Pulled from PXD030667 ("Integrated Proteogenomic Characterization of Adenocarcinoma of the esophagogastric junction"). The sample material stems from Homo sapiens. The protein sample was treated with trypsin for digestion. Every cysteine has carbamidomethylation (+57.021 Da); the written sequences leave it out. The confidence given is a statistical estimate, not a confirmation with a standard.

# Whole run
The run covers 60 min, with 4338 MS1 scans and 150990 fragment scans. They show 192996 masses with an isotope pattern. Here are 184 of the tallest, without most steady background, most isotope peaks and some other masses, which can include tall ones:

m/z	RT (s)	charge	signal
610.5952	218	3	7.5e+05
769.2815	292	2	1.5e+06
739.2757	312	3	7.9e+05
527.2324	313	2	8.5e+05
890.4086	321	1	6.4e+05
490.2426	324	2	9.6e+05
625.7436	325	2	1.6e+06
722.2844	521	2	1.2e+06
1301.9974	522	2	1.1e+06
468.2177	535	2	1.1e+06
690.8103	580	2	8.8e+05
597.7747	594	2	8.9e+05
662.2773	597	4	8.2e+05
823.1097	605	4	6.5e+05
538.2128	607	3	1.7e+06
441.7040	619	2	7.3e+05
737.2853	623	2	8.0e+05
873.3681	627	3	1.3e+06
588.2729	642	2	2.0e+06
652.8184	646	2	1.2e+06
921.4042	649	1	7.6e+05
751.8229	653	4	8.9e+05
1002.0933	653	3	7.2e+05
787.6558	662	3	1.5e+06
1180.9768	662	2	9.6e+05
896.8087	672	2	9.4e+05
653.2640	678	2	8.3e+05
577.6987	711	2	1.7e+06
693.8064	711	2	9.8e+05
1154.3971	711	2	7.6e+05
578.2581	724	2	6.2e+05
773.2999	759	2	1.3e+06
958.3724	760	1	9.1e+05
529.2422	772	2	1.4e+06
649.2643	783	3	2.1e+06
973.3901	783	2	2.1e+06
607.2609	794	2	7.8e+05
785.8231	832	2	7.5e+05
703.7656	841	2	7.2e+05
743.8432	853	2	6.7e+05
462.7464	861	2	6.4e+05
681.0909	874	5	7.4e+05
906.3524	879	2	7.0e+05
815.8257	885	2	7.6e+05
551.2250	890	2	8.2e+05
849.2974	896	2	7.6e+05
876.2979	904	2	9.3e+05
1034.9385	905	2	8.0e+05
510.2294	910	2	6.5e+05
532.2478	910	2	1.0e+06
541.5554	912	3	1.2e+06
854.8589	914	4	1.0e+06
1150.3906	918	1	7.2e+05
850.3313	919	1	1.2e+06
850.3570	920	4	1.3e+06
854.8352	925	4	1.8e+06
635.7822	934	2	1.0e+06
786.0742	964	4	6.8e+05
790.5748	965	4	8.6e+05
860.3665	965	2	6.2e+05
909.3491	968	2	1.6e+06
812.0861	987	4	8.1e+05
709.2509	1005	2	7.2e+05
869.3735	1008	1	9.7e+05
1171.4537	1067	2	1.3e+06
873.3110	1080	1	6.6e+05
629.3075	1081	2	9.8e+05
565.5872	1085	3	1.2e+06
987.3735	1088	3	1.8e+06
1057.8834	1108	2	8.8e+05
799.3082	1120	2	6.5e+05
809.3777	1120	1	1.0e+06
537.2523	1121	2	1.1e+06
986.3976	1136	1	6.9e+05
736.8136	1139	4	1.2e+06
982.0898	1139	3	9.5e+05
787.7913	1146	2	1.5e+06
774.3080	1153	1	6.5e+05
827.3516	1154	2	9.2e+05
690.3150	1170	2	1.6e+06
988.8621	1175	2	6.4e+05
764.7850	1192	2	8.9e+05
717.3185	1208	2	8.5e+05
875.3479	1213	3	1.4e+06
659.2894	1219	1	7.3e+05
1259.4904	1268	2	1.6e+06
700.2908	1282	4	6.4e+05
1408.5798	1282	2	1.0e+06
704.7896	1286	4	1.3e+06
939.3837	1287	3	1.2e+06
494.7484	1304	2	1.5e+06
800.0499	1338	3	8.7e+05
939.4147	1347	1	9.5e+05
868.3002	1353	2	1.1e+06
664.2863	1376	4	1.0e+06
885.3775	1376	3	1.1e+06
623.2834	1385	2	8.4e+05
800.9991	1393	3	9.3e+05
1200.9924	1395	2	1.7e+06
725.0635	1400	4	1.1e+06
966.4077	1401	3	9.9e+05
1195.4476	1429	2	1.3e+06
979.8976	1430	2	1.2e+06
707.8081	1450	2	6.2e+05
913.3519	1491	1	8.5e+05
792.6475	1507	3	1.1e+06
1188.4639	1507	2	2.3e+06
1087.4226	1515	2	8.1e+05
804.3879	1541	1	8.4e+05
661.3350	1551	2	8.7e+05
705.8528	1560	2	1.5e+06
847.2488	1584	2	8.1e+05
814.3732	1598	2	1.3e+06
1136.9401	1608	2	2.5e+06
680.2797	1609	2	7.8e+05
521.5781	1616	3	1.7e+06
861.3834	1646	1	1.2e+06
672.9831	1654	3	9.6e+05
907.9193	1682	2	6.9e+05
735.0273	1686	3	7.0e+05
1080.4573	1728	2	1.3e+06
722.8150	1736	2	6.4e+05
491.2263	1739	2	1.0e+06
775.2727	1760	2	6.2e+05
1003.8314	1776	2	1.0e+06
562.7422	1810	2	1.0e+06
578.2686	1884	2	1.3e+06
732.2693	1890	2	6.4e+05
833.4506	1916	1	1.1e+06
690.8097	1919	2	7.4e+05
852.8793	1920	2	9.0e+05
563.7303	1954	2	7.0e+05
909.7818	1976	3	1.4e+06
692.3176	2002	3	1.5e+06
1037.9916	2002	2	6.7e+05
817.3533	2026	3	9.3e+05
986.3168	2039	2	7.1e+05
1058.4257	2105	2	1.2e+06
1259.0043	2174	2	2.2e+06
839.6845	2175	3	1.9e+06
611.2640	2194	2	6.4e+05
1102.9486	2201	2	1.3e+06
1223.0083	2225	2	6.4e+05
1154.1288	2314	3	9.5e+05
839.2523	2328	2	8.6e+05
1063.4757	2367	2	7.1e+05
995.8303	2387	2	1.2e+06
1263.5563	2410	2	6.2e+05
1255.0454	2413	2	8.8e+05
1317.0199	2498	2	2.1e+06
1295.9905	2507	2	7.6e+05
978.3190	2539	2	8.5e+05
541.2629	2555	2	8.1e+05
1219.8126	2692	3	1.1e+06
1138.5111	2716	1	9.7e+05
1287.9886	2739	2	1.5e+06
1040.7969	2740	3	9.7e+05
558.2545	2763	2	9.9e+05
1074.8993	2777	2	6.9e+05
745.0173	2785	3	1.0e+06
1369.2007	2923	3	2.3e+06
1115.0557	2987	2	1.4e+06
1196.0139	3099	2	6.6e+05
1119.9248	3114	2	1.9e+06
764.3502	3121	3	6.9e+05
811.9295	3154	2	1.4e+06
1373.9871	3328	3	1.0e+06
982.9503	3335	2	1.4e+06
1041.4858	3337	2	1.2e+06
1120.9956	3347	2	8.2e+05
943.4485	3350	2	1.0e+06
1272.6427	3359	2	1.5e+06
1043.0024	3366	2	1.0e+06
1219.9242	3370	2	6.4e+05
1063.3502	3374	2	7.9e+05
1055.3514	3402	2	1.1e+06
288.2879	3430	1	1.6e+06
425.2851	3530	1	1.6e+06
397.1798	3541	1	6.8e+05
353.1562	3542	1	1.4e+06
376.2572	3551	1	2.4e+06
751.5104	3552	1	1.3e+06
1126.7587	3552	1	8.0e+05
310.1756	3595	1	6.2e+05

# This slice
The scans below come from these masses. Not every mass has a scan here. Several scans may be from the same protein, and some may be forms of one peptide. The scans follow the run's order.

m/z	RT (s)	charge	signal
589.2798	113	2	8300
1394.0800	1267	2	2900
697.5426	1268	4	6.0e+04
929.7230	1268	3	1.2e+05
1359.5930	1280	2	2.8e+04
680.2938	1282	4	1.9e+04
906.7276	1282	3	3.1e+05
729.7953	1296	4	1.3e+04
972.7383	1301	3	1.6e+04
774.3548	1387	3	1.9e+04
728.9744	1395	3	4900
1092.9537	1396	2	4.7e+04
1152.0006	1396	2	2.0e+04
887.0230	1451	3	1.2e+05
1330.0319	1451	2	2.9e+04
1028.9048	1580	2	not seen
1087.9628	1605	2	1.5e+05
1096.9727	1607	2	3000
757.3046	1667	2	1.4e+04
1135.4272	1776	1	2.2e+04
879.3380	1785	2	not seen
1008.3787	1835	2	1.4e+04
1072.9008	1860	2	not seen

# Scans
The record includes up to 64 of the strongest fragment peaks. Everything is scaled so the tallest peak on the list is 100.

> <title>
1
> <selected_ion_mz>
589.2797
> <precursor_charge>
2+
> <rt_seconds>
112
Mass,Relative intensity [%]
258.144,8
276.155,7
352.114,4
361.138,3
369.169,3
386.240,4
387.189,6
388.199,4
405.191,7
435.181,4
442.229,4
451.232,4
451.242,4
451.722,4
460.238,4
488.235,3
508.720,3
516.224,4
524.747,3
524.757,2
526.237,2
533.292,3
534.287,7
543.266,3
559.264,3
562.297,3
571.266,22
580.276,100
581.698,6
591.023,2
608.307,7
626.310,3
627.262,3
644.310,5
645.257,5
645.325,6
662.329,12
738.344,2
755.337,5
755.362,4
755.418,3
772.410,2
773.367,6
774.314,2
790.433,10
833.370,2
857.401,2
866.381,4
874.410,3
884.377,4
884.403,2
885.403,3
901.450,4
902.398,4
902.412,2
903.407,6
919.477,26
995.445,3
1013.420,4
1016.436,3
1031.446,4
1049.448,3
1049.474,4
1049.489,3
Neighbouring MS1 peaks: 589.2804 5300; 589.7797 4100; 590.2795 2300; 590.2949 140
Candidates, best first:
  EEEKEKEEK (99%)
Fragment assignments: parent-H2O++ 580.276; y7 919.477; y5 662.329; y6 790.433; y2-H2O 258.144; y2 276.155; y3 405.191; b6++ 387.189; b6 773.367; y7-NH3++ 451.722; y7-H2O++ 451.232; b4 516.224; y7++ 460.238; b6-H2O 755.362; internal-KEK 386.240; y7-H2O 901.450; b8 1031.446; y4 533.292; a7 874.410; b5-H2O 627.262; a4 488.235; b7 902.412; y6-H2O 772.410; y8++ 524.757; b7-H2O 884.403

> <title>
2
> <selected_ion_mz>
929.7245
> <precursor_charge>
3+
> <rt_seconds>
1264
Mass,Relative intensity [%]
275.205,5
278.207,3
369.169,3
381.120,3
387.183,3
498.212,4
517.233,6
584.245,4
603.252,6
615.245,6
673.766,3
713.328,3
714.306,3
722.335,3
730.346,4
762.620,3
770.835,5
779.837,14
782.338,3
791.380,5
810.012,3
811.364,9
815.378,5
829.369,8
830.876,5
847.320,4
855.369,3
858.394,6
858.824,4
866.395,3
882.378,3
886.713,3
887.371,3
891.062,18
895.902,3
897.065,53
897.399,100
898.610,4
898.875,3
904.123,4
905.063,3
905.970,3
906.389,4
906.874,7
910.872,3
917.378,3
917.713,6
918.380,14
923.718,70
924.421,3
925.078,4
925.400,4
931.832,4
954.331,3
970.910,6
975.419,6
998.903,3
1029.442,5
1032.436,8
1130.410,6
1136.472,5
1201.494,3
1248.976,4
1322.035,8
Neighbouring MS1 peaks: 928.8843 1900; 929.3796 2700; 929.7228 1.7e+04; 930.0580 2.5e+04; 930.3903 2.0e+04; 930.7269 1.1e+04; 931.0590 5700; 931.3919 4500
Candidates, best first:
  EEKESEDKPEIEDVGS(ph)DEEEEKK (99%)
Fragment assignments: parent-H3PO4+++ M+1 897.399; parent-H2O+++ 923.718; parent-H3PO4+++ 897.065; b13++ 779.837; y9-H3PO4 1032.436; b14++ 829.369; y15++ 906.874; b5 603.252; b8 975.419; y16++ 970.910; y9 1130.410; y10++ 615.245; y2 275.205; y19++ 1136.472; b13-H2O++ 770.835; y6 791.380; b7 847.320; b4-H2O 498.212; y7 906.389; b3-H2O 369.169; b10 1201.494; b6-H2O 714.306; b3 387.183; b17++ 998.903; b12-H2O++ 713.328; b12++ 722.335

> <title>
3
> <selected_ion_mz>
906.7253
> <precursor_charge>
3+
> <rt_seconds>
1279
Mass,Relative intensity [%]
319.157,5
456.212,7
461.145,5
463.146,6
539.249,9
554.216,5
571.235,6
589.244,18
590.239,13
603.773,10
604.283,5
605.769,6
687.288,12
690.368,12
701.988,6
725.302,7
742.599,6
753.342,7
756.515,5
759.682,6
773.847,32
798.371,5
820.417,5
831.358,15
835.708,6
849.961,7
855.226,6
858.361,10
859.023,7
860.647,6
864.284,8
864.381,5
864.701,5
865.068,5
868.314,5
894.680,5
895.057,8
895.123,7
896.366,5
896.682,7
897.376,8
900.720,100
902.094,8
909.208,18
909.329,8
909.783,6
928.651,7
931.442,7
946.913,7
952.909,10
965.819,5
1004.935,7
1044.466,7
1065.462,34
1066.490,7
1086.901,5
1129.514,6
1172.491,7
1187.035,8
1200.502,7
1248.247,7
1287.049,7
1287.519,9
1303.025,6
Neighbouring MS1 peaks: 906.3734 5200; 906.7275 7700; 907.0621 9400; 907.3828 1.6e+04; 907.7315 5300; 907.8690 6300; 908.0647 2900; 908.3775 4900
Candidates, best first:
  ESEDKPEIEDVGS(-h2o)DEEEEKKDGDK (30%)
  ESEDKPEIEDVGSD(-h2o)EEEEKKDGDK (5%)
Fragment assignments (first sequence): parent-H2O+++ 900.720; y19++ 1065.462; y14++ 773.847; b5 589.244; y15++ 831.358; y12-NH3++ 687.288; y6 690.368; y10++ 603.773; y9++ 539.249; y21++ 1187.035; b21++ 1200.502; b10 1172.491; y8-NH3 931.442; b5-H2O 571.235; y20++ 1129.514; b4 461.145; y3 319.157

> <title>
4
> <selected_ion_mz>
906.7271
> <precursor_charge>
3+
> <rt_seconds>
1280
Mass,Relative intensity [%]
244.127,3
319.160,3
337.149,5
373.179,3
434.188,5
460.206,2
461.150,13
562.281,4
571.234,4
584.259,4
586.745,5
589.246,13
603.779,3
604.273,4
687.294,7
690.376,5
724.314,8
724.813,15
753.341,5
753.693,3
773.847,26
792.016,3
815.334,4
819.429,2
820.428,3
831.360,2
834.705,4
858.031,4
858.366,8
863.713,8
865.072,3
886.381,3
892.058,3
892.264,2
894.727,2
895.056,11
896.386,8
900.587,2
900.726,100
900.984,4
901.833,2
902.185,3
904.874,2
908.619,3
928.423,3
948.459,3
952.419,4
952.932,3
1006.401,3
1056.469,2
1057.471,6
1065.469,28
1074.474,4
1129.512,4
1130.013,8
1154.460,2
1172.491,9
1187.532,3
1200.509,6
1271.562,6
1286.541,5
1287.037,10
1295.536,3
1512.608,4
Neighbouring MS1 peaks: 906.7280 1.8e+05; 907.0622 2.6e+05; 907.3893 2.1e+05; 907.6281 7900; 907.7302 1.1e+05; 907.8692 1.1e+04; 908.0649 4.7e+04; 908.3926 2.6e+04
Candidates, best first:
  ESEDKPEIEDVGS(-h2o)DEEEEKKDGDK (70%)
  ESEDKPEIEDVGSD(-h2o)EEEEKKDGDK (10%)
Fragment assignments (first sequence): parent-H2O+++ 900.726; y19++ 1065.469; y14++ 773.847; b5 589.246; b4 461.150; b23++ M+1 1287.037; b10 1172.491; y23+++ 863.713; y13++ 724.314; y20++ M+1 1130.013; y12-NH3++ 687.294; b11 1271.562; b21++ 1200.509; b9 1057.471; b23++ 1286.541; y6 690.376; y4 434.188; b10++ 586.745; y5 562.281; y20++ 1129.512; b5-H2O 571.234; b7 815.334; y22+++ 834.705; y17++ 952.419; b14 1512.608; y10++ 603.779; y8 948.459; y3 319.160; y2-H2O 244.127; b8 928.423; b18-NH3++ 1006.401; internal-SEDK 460.206; y15++ 831.360; y19-H2O++ 1056.469; y7 819.429

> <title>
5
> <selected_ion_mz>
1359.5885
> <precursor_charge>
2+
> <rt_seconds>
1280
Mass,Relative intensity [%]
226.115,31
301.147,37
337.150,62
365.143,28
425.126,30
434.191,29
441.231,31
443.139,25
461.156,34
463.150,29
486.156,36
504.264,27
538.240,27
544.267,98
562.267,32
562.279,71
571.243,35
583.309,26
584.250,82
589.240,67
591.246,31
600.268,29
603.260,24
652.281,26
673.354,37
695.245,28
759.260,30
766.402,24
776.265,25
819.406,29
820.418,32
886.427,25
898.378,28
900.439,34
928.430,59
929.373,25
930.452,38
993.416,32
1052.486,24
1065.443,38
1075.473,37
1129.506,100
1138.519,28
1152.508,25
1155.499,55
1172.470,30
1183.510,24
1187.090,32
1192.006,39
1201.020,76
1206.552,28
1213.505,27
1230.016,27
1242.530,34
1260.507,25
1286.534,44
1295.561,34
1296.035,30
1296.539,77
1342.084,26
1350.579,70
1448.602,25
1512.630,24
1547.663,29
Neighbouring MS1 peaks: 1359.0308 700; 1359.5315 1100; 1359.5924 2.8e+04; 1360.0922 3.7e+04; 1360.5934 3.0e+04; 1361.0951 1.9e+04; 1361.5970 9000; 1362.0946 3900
Candidates, best first: no confident match

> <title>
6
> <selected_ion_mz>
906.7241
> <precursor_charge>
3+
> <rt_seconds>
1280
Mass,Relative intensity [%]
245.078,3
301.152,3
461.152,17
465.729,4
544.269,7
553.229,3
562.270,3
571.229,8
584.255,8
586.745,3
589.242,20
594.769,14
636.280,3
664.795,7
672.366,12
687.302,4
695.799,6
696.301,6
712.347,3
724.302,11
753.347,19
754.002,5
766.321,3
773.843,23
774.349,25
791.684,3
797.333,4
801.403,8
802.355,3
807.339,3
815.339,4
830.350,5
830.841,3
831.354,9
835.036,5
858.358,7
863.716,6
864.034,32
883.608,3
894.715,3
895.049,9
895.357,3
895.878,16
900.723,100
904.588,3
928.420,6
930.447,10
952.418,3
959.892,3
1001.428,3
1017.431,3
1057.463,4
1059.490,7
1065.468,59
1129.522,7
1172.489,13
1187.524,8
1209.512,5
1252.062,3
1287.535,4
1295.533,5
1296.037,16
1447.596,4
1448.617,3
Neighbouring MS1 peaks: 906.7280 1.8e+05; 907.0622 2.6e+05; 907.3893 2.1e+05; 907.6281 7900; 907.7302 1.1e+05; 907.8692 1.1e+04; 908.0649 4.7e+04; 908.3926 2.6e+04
Candidates, best first:
  ESEDKPEIEDVGSDEEEEKKDGD(-h2o)K (55%)
  ESEDKPEIEDVGSDEEEEKKD(-h2o)GDK (5%)
Fragment assignments (first sequence): parent-H2O+++ 900.723; y19++ 1065.468; y14++ M+1 774.349; y14++ 773.843; b5 589.242; b4 461.152; y16++ 895.878; y10++ 594.769; b10 1172.489; y6 672.366; y13++ 724.302; y8 930.447; y15++ 831.354; b5-H2O 571.229; internal-PEIED 584.255; y7 801.403; y5 544.269; b12++ 664.795; y20++ 1129.522; y9 1059.490; y23+++ 863.716; b8 928.420; y12++ M+1 696.301; y12++ 695.799; b15++ 830.350; b21++ 1209.512; b9 1057.463; b7-H2O 797.333; y13 1447.596; y8++ 465.729; b7 815.339; y21+++ 791.684; y17++ 952.418; y3 301.152; b10++ 586.745; b11++ 636.280

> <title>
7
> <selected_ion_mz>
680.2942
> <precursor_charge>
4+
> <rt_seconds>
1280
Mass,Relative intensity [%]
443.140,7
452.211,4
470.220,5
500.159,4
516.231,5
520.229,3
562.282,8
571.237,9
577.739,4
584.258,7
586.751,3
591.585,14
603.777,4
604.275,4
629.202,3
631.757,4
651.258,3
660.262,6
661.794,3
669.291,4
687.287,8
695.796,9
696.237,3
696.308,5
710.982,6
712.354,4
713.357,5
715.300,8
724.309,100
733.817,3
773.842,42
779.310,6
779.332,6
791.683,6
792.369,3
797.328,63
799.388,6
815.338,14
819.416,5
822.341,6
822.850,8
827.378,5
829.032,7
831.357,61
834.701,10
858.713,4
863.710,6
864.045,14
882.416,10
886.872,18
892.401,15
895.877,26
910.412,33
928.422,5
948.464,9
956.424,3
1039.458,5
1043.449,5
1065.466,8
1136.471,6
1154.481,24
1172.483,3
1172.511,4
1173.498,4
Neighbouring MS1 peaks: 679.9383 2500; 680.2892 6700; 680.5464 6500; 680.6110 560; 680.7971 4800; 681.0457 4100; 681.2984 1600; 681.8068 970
Candidates, best first:
  ESEDKPEIEDVGS(-h2o)DEEEEKKDGDK (70%)
  ESEDKPEIEDVGSD(-h2o)EEEEKKDGDK (10%)
Fragment assignments (first sequence): y13++ 724.309; b7-H2O 797.328; y15++ 831.357; y14++ 773.842; b8-H2O 910.412; y16++ 895.877; b10-H2O 1154.481; y16-H2O++ 886.872; y23+++ M+1 864.045; b7 815.338; y22+++ 834.701; b5-H2O 571.237; y8 948.464; y12++ 695.796; y12-NH3++ 687.287; y5 562.282; y19++ 1065.466; y13-H2O++ 715.300; y15-NH3++ 822.850; b4-H2O 443.140; y23+++ 863.710; y21+++ 791.683; b8 928.422; internal-EDKP 470.220; b9-H2O 1039.458; y7 819.416; y14+++ 516.231; y10++ M+1 604.275; y10++ 603.777; b10-H2O++ 577.739; b10 1172.483; b10++ 586.751; b9-H2O++ 520.229

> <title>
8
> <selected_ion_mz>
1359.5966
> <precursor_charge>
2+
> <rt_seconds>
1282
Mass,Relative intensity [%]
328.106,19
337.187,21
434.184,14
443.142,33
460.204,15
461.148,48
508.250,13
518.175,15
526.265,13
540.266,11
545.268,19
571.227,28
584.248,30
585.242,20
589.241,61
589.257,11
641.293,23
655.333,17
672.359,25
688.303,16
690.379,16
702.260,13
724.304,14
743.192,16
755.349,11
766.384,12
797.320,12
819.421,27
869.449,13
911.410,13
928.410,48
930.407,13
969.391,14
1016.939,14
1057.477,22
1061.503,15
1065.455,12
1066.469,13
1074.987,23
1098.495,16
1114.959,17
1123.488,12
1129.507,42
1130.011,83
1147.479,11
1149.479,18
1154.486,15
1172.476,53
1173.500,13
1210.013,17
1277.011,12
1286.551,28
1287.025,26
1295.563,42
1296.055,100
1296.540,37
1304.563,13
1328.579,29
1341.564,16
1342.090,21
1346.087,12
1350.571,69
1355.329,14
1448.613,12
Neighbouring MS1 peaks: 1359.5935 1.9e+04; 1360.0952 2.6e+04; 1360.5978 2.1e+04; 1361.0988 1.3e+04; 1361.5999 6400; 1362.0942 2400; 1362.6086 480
Candidates, best first:
  ESEDKPEIEDVGS(-h2o)DEEEEKKDGDK (50%)
  ESEDKPEIEDVGSD(-h2o)EEEEKKDGDK (10%)
  ESEDKPEIEDVGSDE(-h2o)EEEKKDGDK (10%)
  ESEDKPEIEDVGSDEE(-h2o)EEKKDGDK (10%)
Fragment assignments (first sequence): y20++ M+1 1130.011; parent-H2O++ 1350.571; b5 589.241; b10 1172.476; b8 928.410; b4 461.148; y20++ 1129.507; b4-H2O 443.142; internal-PEIED 584.248; b12 1328.579; b5-H2O 571.227; b23++ 1286.551; y7 819.421; y6-H2O 672.359; b9 1057.477; b3-H2O 328.106; y6 690.379; b10-H2O 1154.486; y18++ 1016.939; y13++ 724.304; y4 434.184; b8-NH3 911.410; y11-NH3 1304.563; y19++ 1065.455; b7-H2O 797.320

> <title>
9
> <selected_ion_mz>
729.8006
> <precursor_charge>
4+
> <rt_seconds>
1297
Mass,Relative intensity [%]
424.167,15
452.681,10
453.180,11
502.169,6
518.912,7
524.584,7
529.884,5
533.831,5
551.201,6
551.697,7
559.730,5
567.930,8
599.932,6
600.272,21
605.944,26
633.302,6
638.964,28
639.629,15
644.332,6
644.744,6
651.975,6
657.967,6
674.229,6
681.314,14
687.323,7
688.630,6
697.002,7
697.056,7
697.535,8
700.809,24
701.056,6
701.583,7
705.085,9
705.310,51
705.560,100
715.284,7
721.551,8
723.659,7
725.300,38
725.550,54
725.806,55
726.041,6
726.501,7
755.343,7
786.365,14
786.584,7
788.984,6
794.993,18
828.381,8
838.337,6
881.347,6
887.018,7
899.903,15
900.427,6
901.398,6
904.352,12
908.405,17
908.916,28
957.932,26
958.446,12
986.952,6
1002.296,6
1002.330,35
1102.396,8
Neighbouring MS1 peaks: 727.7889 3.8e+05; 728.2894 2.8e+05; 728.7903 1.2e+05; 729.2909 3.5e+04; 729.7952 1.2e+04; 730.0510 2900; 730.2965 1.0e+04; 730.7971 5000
Candidates, best first:
  EKEEKESEDKPEIEDVGS(ph)DEEEEK (90%)
Fragment assignments: parent-H3PO4++++ M+1 705.560; parent-NH3++++ M+1 725.806; parent-NH3++++ 725.550; parent-H3PO4++++ 705.310; parent-H2O++++ 725.300; y8 1002.330; b16+++ 638.964; b16++ 957.932; b15+++ 605.944; b20+++ 794.993; b15++ 908.405; b15-NH3++ 899.903; y7-H3PO4++ 424.167; b13++ 786.365; y8-H3PO4 904.352; y8-H3PO4++ M+1 453.180; y8-H3PO4++ 452.681; y22+++ 887.018; b13+++ 524.584; y18+++ 715.284; b6-H2O 755.343; y9++ M+1 551.697; y9++ 551.201; b5 644.332; b17+++ 657.967; y10-H3PO4++ 559.730

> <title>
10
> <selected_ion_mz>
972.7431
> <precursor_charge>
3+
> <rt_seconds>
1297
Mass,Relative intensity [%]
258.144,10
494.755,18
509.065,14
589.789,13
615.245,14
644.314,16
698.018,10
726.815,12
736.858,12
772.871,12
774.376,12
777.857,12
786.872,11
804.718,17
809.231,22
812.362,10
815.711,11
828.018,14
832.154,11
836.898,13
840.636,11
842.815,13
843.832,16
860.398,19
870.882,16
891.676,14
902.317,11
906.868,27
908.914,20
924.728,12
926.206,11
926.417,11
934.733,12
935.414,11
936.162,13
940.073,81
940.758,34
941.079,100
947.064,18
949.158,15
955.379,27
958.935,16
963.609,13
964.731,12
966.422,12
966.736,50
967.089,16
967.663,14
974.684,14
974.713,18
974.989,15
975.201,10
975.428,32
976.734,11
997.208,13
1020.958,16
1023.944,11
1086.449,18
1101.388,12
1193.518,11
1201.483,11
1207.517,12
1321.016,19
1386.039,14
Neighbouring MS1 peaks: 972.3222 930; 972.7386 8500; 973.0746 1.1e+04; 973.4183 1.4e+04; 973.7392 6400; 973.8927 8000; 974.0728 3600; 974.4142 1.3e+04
Candidates, best first:
  EKEEKESEDKPEIEDVGS(ph)DEEEEK (90%)
Fragment assignments: parent-H3PO4+++ 940.073; parent-H2O+++ 966.736; y16-H2O++ 955.379; y15++ 906.868; b7 860.398; b22++ 1321.016; b9-H2O 1086.449; b5 644.314; b18-H3PO4++ 1020.958; y14++ 842.815; b13-NH3++ 777.857; b21-H3PO4++ 1207.517; y9 1101.388; b2 258.144

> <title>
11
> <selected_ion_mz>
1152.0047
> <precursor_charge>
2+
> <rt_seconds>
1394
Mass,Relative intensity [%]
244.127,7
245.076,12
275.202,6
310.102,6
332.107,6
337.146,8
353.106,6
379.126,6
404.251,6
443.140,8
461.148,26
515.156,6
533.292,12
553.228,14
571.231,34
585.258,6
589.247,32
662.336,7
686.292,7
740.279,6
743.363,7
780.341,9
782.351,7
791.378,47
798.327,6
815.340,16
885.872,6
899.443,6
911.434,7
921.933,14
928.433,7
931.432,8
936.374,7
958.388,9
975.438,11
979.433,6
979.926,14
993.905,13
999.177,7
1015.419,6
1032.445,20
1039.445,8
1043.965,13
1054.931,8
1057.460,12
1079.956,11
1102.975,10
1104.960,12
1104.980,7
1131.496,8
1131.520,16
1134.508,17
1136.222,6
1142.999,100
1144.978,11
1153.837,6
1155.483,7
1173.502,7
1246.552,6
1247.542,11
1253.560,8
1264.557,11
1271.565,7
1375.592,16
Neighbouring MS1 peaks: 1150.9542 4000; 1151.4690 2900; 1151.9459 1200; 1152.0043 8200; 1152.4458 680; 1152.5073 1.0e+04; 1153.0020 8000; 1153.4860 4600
Candidates, best first:
  ESEDKPEIEDVGS(-h2o)DEEEEKK (75%)
  ESEDKPEIEDVGSD(-h2o)EEEEKK (15%)
Fragment assignments (first sequence): parent-H2O++ 1142.999; y6 791.378; b5-H2O 571.231; b5 589.247; b4 461.148; y9 1032.445; y10 1131.520; b7 815.340; y12 1375.592; y16++ 921.933; y18++ 1043.965; b9 1057.460; y4 533.292; internal-ED 245.076; y8 975.438; y8-NH3 958.388; b11-H2O 1253.560; b4-H2O 443.140; b9-H2O 1039.445; internal-DK 244.127; b11 1271.565; y5 662.336; b10-NH3 1155.483; b8 928.433; b6 686.292; y3 404.251; b7-NH3 798.327; y9-NH3 1015.419; y11 1246.552; b16++ 885.872; internal-SED 332.107; y17++ 979.433

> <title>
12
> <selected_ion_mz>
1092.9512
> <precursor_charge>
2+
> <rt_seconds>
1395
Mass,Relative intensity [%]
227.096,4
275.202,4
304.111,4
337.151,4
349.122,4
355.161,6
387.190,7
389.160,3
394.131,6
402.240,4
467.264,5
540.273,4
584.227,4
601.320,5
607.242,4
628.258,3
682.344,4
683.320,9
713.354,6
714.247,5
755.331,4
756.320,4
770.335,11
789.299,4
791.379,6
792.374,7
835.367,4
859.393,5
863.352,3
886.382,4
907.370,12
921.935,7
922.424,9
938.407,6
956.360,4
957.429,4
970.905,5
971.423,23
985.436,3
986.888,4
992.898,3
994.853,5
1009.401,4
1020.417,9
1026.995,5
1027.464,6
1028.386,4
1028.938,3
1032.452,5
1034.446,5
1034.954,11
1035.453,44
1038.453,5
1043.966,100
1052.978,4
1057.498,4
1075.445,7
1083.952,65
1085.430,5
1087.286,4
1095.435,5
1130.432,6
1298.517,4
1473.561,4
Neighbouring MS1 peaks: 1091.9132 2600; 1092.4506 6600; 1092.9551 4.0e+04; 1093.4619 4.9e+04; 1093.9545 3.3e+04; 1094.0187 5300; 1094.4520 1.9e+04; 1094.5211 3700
Compared with scan 2, this peptide measures about 602.26 Da lighter. Recurring here: that scan's y6, y9 and y16++.
Candidates, best first:
  EDKPEIEDVGS(ph)DEEEEKK (55%)
Fragment assignments: parent-H3PO4++ 1043.966; parent-H2O++ 1083.952; internal-PEIEDV 683.320; internal-EEK 387.190; y16-H3PO4++ 921.935; b8-H2O 938.407; y6 791.379; b3-H2O 355.161; y9 1130.432; y16++ 970.905; y9-H3PO4 1032.452; b9-NH3 1038.453; y12 1473.561

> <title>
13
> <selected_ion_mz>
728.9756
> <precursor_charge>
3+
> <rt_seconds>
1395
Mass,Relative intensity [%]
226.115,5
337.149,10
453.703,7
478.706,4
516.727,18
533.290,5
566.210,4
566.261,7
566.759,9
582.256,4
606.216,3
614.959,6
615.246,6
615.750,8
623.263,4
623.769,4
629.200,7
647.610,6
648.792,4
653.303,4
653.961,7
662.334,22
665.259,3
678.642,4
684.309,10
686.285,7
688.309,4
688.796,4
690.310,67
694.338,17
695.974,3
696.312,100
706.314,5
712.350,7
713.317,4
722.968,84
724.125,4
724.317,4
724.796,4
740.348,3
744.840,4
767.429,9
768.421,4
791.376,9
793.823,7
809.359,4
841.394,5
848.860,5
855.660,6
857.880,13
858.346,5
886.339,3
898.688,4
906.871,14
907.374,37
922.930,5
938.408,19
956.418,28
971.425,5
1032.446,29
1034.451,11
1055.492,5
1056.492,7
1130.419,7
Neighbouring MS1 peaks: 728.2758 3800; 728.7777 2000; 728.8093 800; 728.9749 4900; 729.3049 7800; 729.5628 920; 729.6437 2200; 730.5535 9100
Against scan 2, the neutral mass is about 602.25 Da lighter. Shared peaks include scan 2's y6, y9, y10++ and y15++. Moved by the same mass, divided by the ion's charge: that scan's b13++ to 478.706 (b8++ here).
Candidates, best first:
  EDKPEIEDVGS(ph)DEEEEKK (99%)
Fragment assignments: parent-H3PO4+++ 696.312; parent-H2O+++ 722.968; y9-H3PO4 1032.446; b8 956.418; y5 662.334; b8-H2O 938.408; y9-H3PO4++ 516.727; b6-H2O 694.338; y15++ 906.871; y15-H3PO4++ 857.880; y10-H3PO4++ M+1 566.759; y6 791.376; y10++ M+1 615.750; b6 712.350; y13++ 793.823; y10-H3PO4++ 566.261; y7++ 453.703; y9 1130.419; y10++ 615.246; y16+++ 647.610; b9 1055.492; y14++ 858.346; b7 841.394; y4 533.290; y11-H3PO4++ 623.769; y13-H3PO4++ 744.840; b8++ 478.706; y14-H3PO4++ 809.359

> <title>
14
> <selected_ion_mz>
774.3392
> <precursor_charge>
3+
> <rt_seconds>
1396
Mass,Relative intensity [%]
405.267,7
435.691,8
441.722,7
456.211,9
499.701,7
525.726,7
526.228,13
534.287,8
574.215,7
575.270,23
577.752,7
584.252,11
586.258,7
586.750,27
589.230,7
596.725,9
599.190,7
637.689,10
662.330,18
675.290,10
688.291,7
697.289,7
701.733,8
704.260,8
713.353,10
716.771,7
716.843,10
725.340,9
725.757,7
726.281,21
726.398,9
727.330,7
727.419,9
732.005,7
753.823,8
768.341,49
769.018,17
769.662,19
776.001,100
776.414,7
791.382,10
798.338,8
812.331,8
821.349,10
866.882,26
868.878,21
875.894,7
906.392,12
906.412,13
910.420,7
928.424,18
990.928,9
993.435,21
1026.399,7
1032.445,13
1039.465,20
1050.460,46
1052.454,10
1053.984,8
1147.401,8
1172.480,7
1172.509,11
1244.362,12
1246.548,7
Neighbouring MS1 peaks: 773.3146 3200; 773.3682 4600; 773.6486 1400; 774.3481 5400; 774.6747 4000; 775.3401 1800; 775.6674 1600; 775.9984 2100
Candidates, best first:
  ESEDKPEIEDVGSDEEEEKK (90%)
Fragment assignments: parent-H2O+++ 768.341; y9 1050.460; b10++ 586.750; y15++ 866.882; y10++ 575.270; y8 993.435; b9-H2O 1039.465; y5 662.330; b8 928.424; y9-H2O 1032.445; y7 906.412; internal-PEIED 584.252; b10 1172.509; b15-H2O++ 821.349; y6 791.382; b8-NH3++ 456.211; y9++ 525.726; y12++ 697.289; b10-H2O++ 577.752; y11-H2O 1246.548; y12-H2O++ 688.291; b8-H2O 910.420

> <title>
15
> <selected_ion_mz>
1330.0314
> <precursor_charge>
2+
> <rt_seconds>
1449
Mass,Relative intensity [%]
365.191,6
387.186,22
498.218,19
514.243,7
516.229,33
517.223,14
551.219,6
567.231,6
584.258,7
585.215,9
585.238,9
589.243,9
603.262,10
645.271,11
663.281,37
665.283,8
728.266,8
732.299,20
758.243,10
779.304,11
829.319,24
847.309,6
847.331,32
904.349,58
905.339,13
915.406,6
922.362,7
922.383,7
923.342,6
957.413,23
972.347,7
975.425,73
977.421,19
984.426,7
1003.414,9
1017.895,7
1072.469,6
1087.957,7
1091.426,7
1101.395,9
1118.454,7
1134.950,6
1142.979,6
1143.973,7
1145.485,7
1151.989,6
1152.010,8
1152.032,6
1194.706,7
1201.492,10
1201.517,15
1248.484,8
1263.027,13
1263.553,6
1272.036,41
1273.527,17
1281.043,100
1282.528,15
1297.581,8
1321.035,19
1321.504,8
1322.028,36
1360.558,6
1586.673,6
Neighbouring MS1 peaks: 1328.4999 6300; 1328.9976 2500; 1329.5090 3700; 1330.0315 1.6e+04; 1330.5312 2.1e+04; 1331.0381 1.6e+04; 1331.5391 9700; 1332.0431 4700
Relative to scan 2, this peptide measures about 128.10 Da lighter. Shared peaks include scan 2's b3, b5, b7, b8 and b10. Moved by the same mass: that scan's y6 to 663.281 (y5 here).
Candidates, best first:
  EEKESEDKPEIEDVGS(ph)DEEEEK (99%)
Fragment assignments: parent-H3PO4++ 1281.043; b8 975.425; y8-H3PO4 904.349; y5 663.281; b4 516.229; b7 847.331; b7-H2O 829.319; b8-H2O 957.413; b3 387.186; b6 732.299; b4-H2O 498.218; parent-H2O++ 1321.035; b10 1201.517; y5-H2O 645.271; b5 603.262; y9 1101.395; y9-H3PO4 1003.414; y20-H3PO4++ 1152.010; b11-NH3 1297.581; internal-PEIED 584.258; y10-H3PO4 1118.454; y19-H3PO4++ 1087.957; b9 1072.469; y14-H3PO4 1586.673; y16-H3PO4++ 915.406

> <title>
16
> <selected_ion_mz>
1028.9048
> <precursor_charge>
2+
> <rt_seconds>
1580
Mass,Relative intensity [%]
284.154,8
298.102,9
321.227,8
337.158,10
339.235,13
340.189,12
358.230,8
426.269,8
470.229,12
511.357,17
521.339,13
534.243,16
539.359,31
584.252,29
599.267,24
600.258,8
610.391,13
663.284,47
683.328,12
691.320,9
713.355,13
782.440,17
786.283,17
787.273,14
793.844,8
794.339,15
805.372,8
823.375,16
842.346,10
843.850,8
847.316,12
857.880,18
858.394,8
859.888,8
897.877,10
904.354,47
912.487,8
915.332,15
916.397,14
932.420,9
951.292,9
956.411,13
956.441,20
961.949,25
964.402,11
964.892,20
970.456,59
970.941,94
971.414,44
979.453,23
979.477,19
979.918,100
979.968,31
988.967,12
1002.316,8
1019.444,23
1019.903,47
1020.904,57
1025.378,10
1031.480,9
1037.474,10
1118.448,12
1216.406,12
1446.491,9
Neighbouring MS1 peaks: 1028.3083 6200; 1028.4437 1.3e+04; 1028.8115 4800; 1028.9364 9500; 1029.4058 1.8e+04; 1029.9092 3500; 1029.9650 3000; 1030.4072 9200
Candidates, best first:
  EDKPEIEDVGS(ph)DEEEEK (99%)
Fragment assignments: parent-H3PO4++ 979.918; parent-H2O++ 1019.903; y5 663.284; y8-H3PO4 904.354; internal-PEIED 584.252; b5 599.267; y15-H3PO4++ 857.880; y4 534.243; b7-H2O 823.375; y14-H3PO4++ M+1 794.339; b8 956.411; y10-H3PO4 1118.448; b4 470.229; y10 1216.406; y7-H3PO4 847.316; internal-PEI 340.189; internal-PEIEDV 683.328; y16++ 964.402; b15-H3PO4++ 842.346; y15-H2O++ 897.877; b9-H2O 1037.474; y8 1002.316; y14-H3PO4++ 793.844

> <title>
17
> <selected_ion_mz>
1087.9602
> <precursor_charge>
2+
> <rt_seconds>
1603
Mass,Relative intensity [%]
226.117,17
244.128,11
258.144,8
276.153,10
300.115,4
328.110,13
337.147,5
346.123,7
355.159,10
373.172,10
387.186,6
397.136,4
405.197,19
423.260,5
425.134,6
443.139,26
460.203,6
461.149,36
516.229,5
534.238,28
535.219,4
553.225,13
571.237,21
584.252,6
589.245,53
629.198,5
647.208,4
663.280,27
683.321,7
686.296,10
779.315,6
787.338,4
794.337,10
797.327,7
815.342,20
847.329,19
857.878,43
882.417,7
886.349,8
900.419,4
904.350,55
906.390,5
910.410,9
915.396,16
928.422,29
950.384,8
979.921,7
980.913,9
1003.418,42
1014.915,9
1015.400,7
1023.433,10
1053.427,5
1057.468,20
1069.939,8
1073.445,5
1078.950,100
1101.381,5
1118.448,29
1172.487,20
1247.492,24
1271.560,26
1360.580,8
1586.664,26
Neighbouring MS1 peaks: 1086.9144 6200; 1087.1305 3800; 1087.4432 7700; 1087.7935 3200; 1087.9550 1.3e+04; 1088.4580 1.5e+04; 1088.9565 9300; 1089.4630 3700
Compared with scan 14, this peptide measures about 146.09 Da lighter. Shared peaks include scan 14's b8 and b10. Moved by the same mass: scan 14's y8 to 847.329 (y7 here), y9 to 904.350 (y8 here).
Candidates, best first:
  ESEDKPEIEDVGS(-h2o)DEEEEK (75%)
  ESEDKPEIEDVGSD(-h2o)EEEEK (15%)
Fragment assignments (first sequence): parent-H2O++ 1078.950; y8 904.350; b5 589.245; y15++ 857.878; y9 1003.418; b4 461.149; b8 928.422; y10 1118.448; y4 534.238; y5 663.280; b11 1271.560; b4-H2O 443.139; y14 1586.664; y11 1247.492; b5-H2O 571.237; b9 1057.468; b7 815.342; b10 1172.487; y7 847.329; y3 405.197; internal-VGS(-h2o) 226.117; y16++ 915.396; b3-H2O 328.110; internal-DK 244.128; b6 686.296; internal-EDK-H2O 355.159; internal-EDK 373.172; y18++ 1023.433; y2 276.153; b8-H2O 910.410; y12 1360.580; y8-H2O 886.349; y2-H2O 258.144; b17++ 950.384; b7-H2O 797.327; y17++ 979.921; b3 346.123; internal-PEIEDV 683.321; internal-SEDK 460.203; internal-PEIED 584.252; y3-H2O 387.186; y4-H2O 516.229; y16-H2O++ 906.390

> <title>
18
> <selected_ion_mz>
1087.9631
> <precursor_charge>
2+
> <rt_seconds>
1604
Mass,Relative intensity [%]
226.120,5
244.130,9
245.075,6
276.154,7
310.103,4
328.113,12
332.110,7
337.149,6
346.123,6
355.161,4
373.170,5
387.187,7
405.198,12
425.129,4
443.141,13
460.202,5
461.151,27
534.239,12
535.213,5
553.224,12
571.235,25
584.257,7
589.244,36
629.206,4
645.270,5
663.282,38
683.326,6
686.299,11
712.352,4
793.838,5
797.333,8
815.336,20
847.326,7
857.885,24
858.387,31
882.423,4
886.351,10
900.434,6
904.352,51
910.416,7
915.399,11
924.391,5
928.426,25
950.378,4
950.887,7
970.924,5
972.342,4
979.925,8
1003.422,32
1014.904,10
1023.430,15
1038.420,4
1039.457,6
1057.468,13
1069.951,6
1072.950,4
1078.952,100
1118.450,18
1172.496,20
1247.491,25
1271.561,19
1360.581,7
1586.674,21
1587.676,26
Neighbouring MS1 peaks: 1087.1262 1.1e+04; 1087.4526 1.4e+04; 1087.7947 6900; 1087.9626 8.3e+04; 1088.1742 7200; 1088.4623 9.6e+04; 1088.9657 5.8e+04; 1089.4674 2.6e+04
Relative to scan 14, this peptide measures about 146.08 Da lighter. Recurring here: that scan's b8 and b10. Shifted by that mass, divided by the ion's charge: scan 14's y15++ to 793.838 (y14++ here).
Candidates, best first:
  ESEDKPEIEDVGS(-h2o)DEEEEK (75%)
  ESEDKPEIEDVGSD(-h2o)EEEEK (15%)
Fragment assignments (first sequence): parent-H2O++ 1078.952; y8 904.352; y5 663.282; b5 589.244; y9 1003.422; y15++ M+1 858.387; b4 461.151; y14 M+1 1587.676; b8 928.426; b5-H2O 571.235; y11 1247.491; y15++ 857.885; y14 1586.674; b10 1172.496; b7 815.336; b11 1271.561; y10 1118.450; y18++ 1023.430; b9 1057.468; b4-H2O 443.141; y3 405.198; y4 534.239; b3-H2O 328.113; y16++ 915.399; b6 686.299; b18++ 1014.904; internal-DK 244.130; y17++ 979.925; b7-H2O 797.333; y12 1360.581; internal-SED 332.110; b8-H2O 910.416; y7 847.326; y3-H2O 387.187; y2 276.154; internal-PEIED 584.257; b17++ M+1 950.887; b9-H2O 1039.457; internal-PEIEDV 683.326; b3 346.123; internal-ED 245.075; a8 900.434; y14++ 793.838; internal-SEDK 460.202; y17-H2O++ 970.924; y5-H2O 645.270; internal-VGS(-h2o) 226.120; internal-EDK 373.170; internal-EDK-H2O 355.161; b17++ 950.378

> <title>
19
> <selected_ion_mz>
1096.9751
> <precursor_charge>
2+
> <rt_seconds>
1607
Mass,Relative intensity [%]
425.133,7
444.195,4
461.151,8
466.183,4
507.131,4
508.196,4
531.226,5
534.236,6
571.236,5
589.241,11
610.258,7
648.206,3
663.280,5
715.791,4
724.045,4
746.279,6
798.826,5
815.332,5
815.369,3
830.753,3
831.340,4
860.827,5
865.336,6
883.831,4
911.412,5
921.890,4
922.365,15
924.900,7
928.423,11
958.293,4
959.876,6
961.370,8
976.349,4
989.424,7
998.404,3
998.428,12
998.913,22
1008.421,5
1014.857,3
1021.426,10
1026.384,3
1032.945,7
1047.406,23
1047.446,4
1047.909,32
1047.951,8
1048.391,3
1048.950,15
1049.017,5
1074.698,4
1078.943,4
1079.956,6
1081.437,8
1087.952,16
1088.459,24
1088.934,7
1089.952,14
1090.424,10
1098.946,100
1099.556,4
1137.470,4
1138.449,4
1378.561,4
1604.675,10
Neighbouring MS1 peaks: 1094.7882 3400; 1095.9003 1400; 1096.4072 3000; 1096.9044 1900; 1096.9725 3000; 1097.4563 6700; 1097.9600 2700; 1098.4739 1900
Candidates, best first:
  ESEDKPEIEDVGSDEEEEK (90%)
Fragment assignments: parent-NH3++ 1088.459; parent-H2O++ 1087.952; y8 922.365; b5 589.241; b8 928.423; y14 1604.675; y9 1021.426; b4 461.151; y7 865.336; y4 534.236; b5-H2O 571.236; b7 815.332; y5 663.280; b8-NH3 911.412; y12 1378.561

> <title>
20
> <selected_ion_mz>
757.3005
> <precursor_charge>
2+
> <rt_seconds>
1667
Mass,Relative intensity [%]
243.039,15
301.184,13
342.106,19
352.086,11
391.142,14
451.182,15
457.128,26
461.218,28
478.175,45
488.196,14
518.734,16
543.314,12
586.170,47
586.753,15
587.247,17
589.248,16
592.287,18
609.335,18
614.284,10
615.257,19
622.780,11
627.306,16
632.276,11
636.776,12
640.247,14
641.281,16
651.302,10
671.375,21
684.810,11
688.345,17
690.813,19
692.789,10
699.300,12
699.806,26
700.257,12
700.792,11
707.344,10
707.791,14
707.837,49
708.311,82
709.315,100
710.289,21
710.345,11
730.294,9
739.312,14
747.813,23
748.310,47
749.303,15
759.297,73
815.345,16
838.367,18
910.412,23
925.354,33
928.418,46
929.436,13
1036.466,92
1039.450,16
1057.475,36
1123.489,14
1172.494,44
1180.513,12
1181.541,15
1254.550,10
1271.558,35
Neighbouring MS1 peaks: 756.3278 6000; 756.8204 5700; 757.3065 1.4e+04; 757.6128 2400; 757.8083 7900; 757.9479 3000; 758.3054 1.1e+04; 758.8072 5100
Against scan 19, the neutral mass is about 679.35 Da lighter. Shared peaks include that scan's b5, b7 and b8.
Candidates, best first:
  ESEDKPEIEDVGS(ph) (99%)
Fragment assignments: parent-H3PO4++ 708.311; y5 586.170; b8 928.418; b10 1172.494; b9 1057.475; b11 1271.558; y8 925.354; y4 457.128; b8-H2O 910.412; y3 342.106; b9-H2O 1039.450; b7 815.345; b5 589.248; y2 243.039; b10++ 586.753; y5-H3PO4 488.196; y11-H2O++ 640.247; b11-NH3 1254.550; y12++ 692.789

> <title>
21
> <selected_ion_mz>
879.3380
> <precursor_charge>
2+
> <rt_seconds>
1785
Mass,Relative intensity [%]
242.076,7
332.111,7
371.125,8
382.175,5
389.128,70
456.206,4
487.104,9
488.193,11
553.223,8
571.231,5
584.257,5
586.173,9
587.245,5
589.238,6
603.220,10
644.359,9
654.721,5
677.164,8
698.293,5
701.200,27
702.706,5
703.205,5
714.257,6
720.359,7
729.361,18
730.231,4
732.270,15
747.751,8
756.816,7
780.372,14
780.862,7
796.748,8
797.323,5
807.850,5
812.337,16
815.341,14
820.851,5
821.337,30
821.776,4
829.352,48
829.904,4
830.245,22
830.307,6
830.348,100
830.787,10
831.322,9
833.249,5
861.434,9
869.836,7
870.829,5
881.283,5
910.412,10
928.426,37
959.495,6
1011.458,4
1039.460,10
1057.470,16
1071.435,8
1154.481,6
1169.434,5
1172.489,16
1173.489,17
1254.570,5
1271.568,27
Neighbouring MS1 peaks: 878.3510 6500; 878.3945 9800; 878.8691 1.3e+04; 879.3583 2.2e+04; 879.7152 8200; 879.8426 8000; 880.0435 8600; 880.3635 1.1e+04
Against scan 20, this peptide measures about 244.07 Da heavier. Shared peaks include that scan's b5, b7, b8, b9, b10 and b11. Moved by the same mass: scan 20's y2 to 487.104 (y4 here), y3 to 586.173 (y5 here), y4 to 701.200 (y6 here), y5 to 830.245 (y7 here), y8 to 1169.434 (y10 here).
Candidates, best first:
  ESEDKPEIEDVGS(ph)DE (99%)
Fragment assignments: parent-H3PO4++ 830.348; y4-H3PO4 389.128; b8 928.426; b11 1271.568; y6 701.200; y7 830.245; b10 M+1 1173.489; b9 1057.470; b10 1172.489; y7-H3PO4 732.270; b7 815.341; y5-H3PO4 488.193; y6-H3PO4 603.220; b8-H2O 910.412; b9-H2O 1039.460; y4 487.104; y5 586.173; y10-H3PO4 1071.435; b14-H3PO4++ 756.816; y3-H3PO4 332.111; b5 589.238; b10-H2O 1154.481; parent-NH3++ 870.829; b7-H2O 797.323; internal-PEIED 584.257; y10 1169.434; b5-H2O 571.231; b8-NH3++ 456.206

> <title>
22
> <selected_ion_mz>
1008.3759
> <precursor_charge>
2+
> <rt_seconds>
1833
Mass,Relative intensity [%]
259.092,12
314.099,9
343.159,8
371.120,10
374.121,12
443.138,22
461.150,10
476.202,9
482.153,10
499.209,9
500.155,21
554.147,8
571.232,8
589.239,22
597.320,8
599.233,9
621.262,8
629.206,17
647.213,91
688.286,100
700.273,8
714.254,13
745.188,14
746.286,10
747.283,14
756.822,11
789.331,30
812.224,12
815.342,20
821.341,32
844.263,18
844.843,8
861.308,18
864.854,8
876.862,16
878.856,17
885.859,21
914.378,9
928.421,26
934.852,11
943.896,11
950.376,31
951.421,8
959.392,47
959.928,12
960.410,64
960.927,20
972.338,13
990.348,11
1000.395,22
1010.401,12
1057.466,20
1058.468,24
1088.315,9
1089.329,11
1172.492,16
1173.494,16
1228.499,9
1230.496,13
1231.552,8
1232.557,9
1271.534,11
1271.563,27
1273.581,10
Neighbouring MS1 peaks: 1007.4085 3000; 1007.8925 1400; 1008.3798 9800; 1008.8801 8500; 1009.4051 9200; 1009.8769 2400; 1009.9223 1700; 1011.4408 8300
Relative to scan 21, this peptide measures about 258.08 Da heavier. Shared peaks include scan 21's b5, b7, b8, b9, b10 and b11. Shifted by that mass: scan 21's y4 to 745.188 (y6 here), y5 to 844.263 (y7 here), y7 to 1088.315 (y9 here).
Candidates, best first:
  ESEDKPEIEDVGS(ph)DEEE (99%)
Fragment assignments: y6-H3PO4 647.213; parent-H3PO4++ 959.392; b15-H3PO4++ 821.341; b11 1271.563; b8 928.421; b9 M+1 1058.468; b4-H2O 443.138; b5 589.239; b16-H3PO4++ 885.859; b7 815.342; b9 1057.466; y8-H3PO4 861.308; y7 844.263; b10 M+1 1173.494; b10 1172.492; y6 745.188; y2-H2O 259.092; internal-DEE 374.121; b16++ 934.852; y9-H3PO4 990.348; b14-H3PO4++ 756.822; b4 461.150; y7-H3PO4 746.286; y9 1088.315; b5-H2O 571.232

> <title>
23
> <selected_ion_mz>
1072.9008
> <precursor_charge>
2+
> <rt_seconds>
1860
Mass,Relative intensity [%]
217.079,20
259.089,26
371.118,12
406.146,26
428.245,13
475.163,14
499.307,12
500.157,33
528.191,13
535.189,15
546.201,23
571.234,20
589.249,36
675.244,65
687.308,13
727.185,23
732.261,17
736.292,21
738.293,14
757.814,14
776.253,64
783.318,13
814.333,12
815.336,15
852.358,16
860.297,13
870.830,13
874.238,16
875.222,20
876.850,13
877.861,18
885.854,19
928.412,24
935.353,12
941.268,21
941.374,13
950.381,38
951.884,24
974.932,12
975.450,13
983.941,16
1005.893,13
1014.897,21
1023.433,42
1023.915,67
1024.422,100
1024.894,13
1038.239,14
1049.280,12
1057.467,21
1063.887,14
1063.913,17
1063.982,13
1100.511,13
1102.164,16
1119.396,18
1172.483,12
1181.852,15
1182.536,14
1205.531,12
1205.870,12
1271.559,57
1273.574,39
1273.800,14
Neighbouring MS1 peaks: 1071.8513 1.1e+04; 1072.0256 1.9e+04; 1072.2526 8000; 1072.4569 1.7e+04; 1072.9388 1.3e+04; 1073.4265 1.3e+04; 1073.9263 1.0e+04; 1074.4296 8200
Compared with scan 22, the neutral mass is about 129.05 Da heavier. The peaks in common include that scan's b5, b7, b8, b9, b10 and b11. Moved by the same mass: scan 22's y6 to 874.238 (y7 here).
Candidates, best first:
  ESEDKPEIEDVGS(ph)DEEEE (99%)
Fragment assignments: parent-H3PO4++ M+1 1024.422; parent-H3PO4++ 1023.915; y7-H3PO4 776.253; b11 1271.559; b17-H3PO4++ 950.381; b5 589.249; y2-H2O 259.089; y3 406.146; b8 928.412; b9 1057.467; b5-H2O 571.234; b2 217.079; b16-H3PO4++ 885.854; y10-H3PO4 1119.396; y7 874.238; y4 535.189; b7 815.336; parent-H2O++ 1063.887; b10 1172.483

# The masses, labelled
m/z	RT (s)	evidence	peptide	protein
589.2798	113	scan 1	EEEKEKEEK	HSP90AA1 (or a close relative)
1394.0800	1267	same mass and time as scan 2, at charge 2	EEKESEDKPEIEDVGS(ph)DEEEEKK	HSP90AA1
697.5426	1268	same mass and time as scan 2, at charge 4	EEKESEDKPEIEDVGS(ph)DEEEEKK	HSP90AA1
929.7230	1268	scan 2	EEKESEDKPEIEDVGS(ph)DEEEEKK	HSP90AA1
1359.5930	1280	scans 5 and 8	ESEDKPEIEDVGS(-h2o)DEEEEKKDGDK (uncertain)	HSP90AA1, if the peptide is right
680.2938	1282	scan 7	ESEDKPEIEDVGS(-h2o)DEEEEKKDGDK (site uncertain)	HSP90AA1
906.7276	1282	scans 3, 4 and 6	ESEDKPEIEDVGS(-h2o)DEEEEKKDGDK (site uncertain)	HSP90AA1
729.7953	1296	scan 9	EKEEKESEDKPEIEDVGS(ph)DEEEEK	HSP90AA1
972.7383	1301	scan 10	EKEEKESEDKPEIEDVGS(ph)DEEEEK	HSP90AA1
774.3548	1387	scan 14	ESEDKPEIEDVGSDEEEEKK	HSP90AA1
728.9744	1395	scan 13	EDKPEIEDVGS(ph)DEEEEKK	HSP90AA1
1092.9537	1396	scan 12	EDKPEIEDVGS(ph)DEEEEKK (uncertain)	HSP90AA1, if the peptide is right
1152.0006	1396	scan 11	ESEDKPEIEDVGS(-h2o)DEEEEKK (site uncertain)	HSP90AA1
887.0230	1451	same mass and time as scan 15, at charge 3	EEKESEDKPEIEDVGS(ph)DEEEEK	HSP90AA1
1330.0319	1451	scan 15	EEKESEDKPEIEDVGS(ph)DEEEEK	HSP90AA1
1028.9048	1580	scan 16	EDKPEIEDVGS(ph)DEEEEK	HSP90AA1
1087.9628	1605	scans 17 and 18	ESEDKPEIEDVGS(-h2o)DEEEEK (site uncertain)	HSP90AA1
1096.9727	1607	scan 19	ESEDKPEIEDVGSDEEEEK	HSP90AA1
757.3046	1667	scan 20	ESEDKPEIEDVGS(ph)	HSP90AA1
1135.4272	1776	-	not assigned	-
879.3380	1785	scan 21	ESEDKPEIEDVGS(ph)DE	HSP90AA1
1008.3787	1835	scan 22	ESEDKPEIEDVGS(ph)DEEE	HSP90AA1
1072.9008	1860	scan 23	ESEDKPEIEDVGS(ph)DEEEE	HSP90AA1

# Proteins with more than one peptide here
- Scans 1, 2, 4, 7, 9, 10, 11, 13, 14, 15, 16, 17, 18, 19, 20, 21, 22 and 23: 13 peptides of Heat shock protein HSP 90-alpha (HSP90AA1, P07900). These scans cover residues 242-274 of its 732 residues. 1 of the peptides could also come from a close relative. Scans 3, 6, 8 and 12 may belong here too.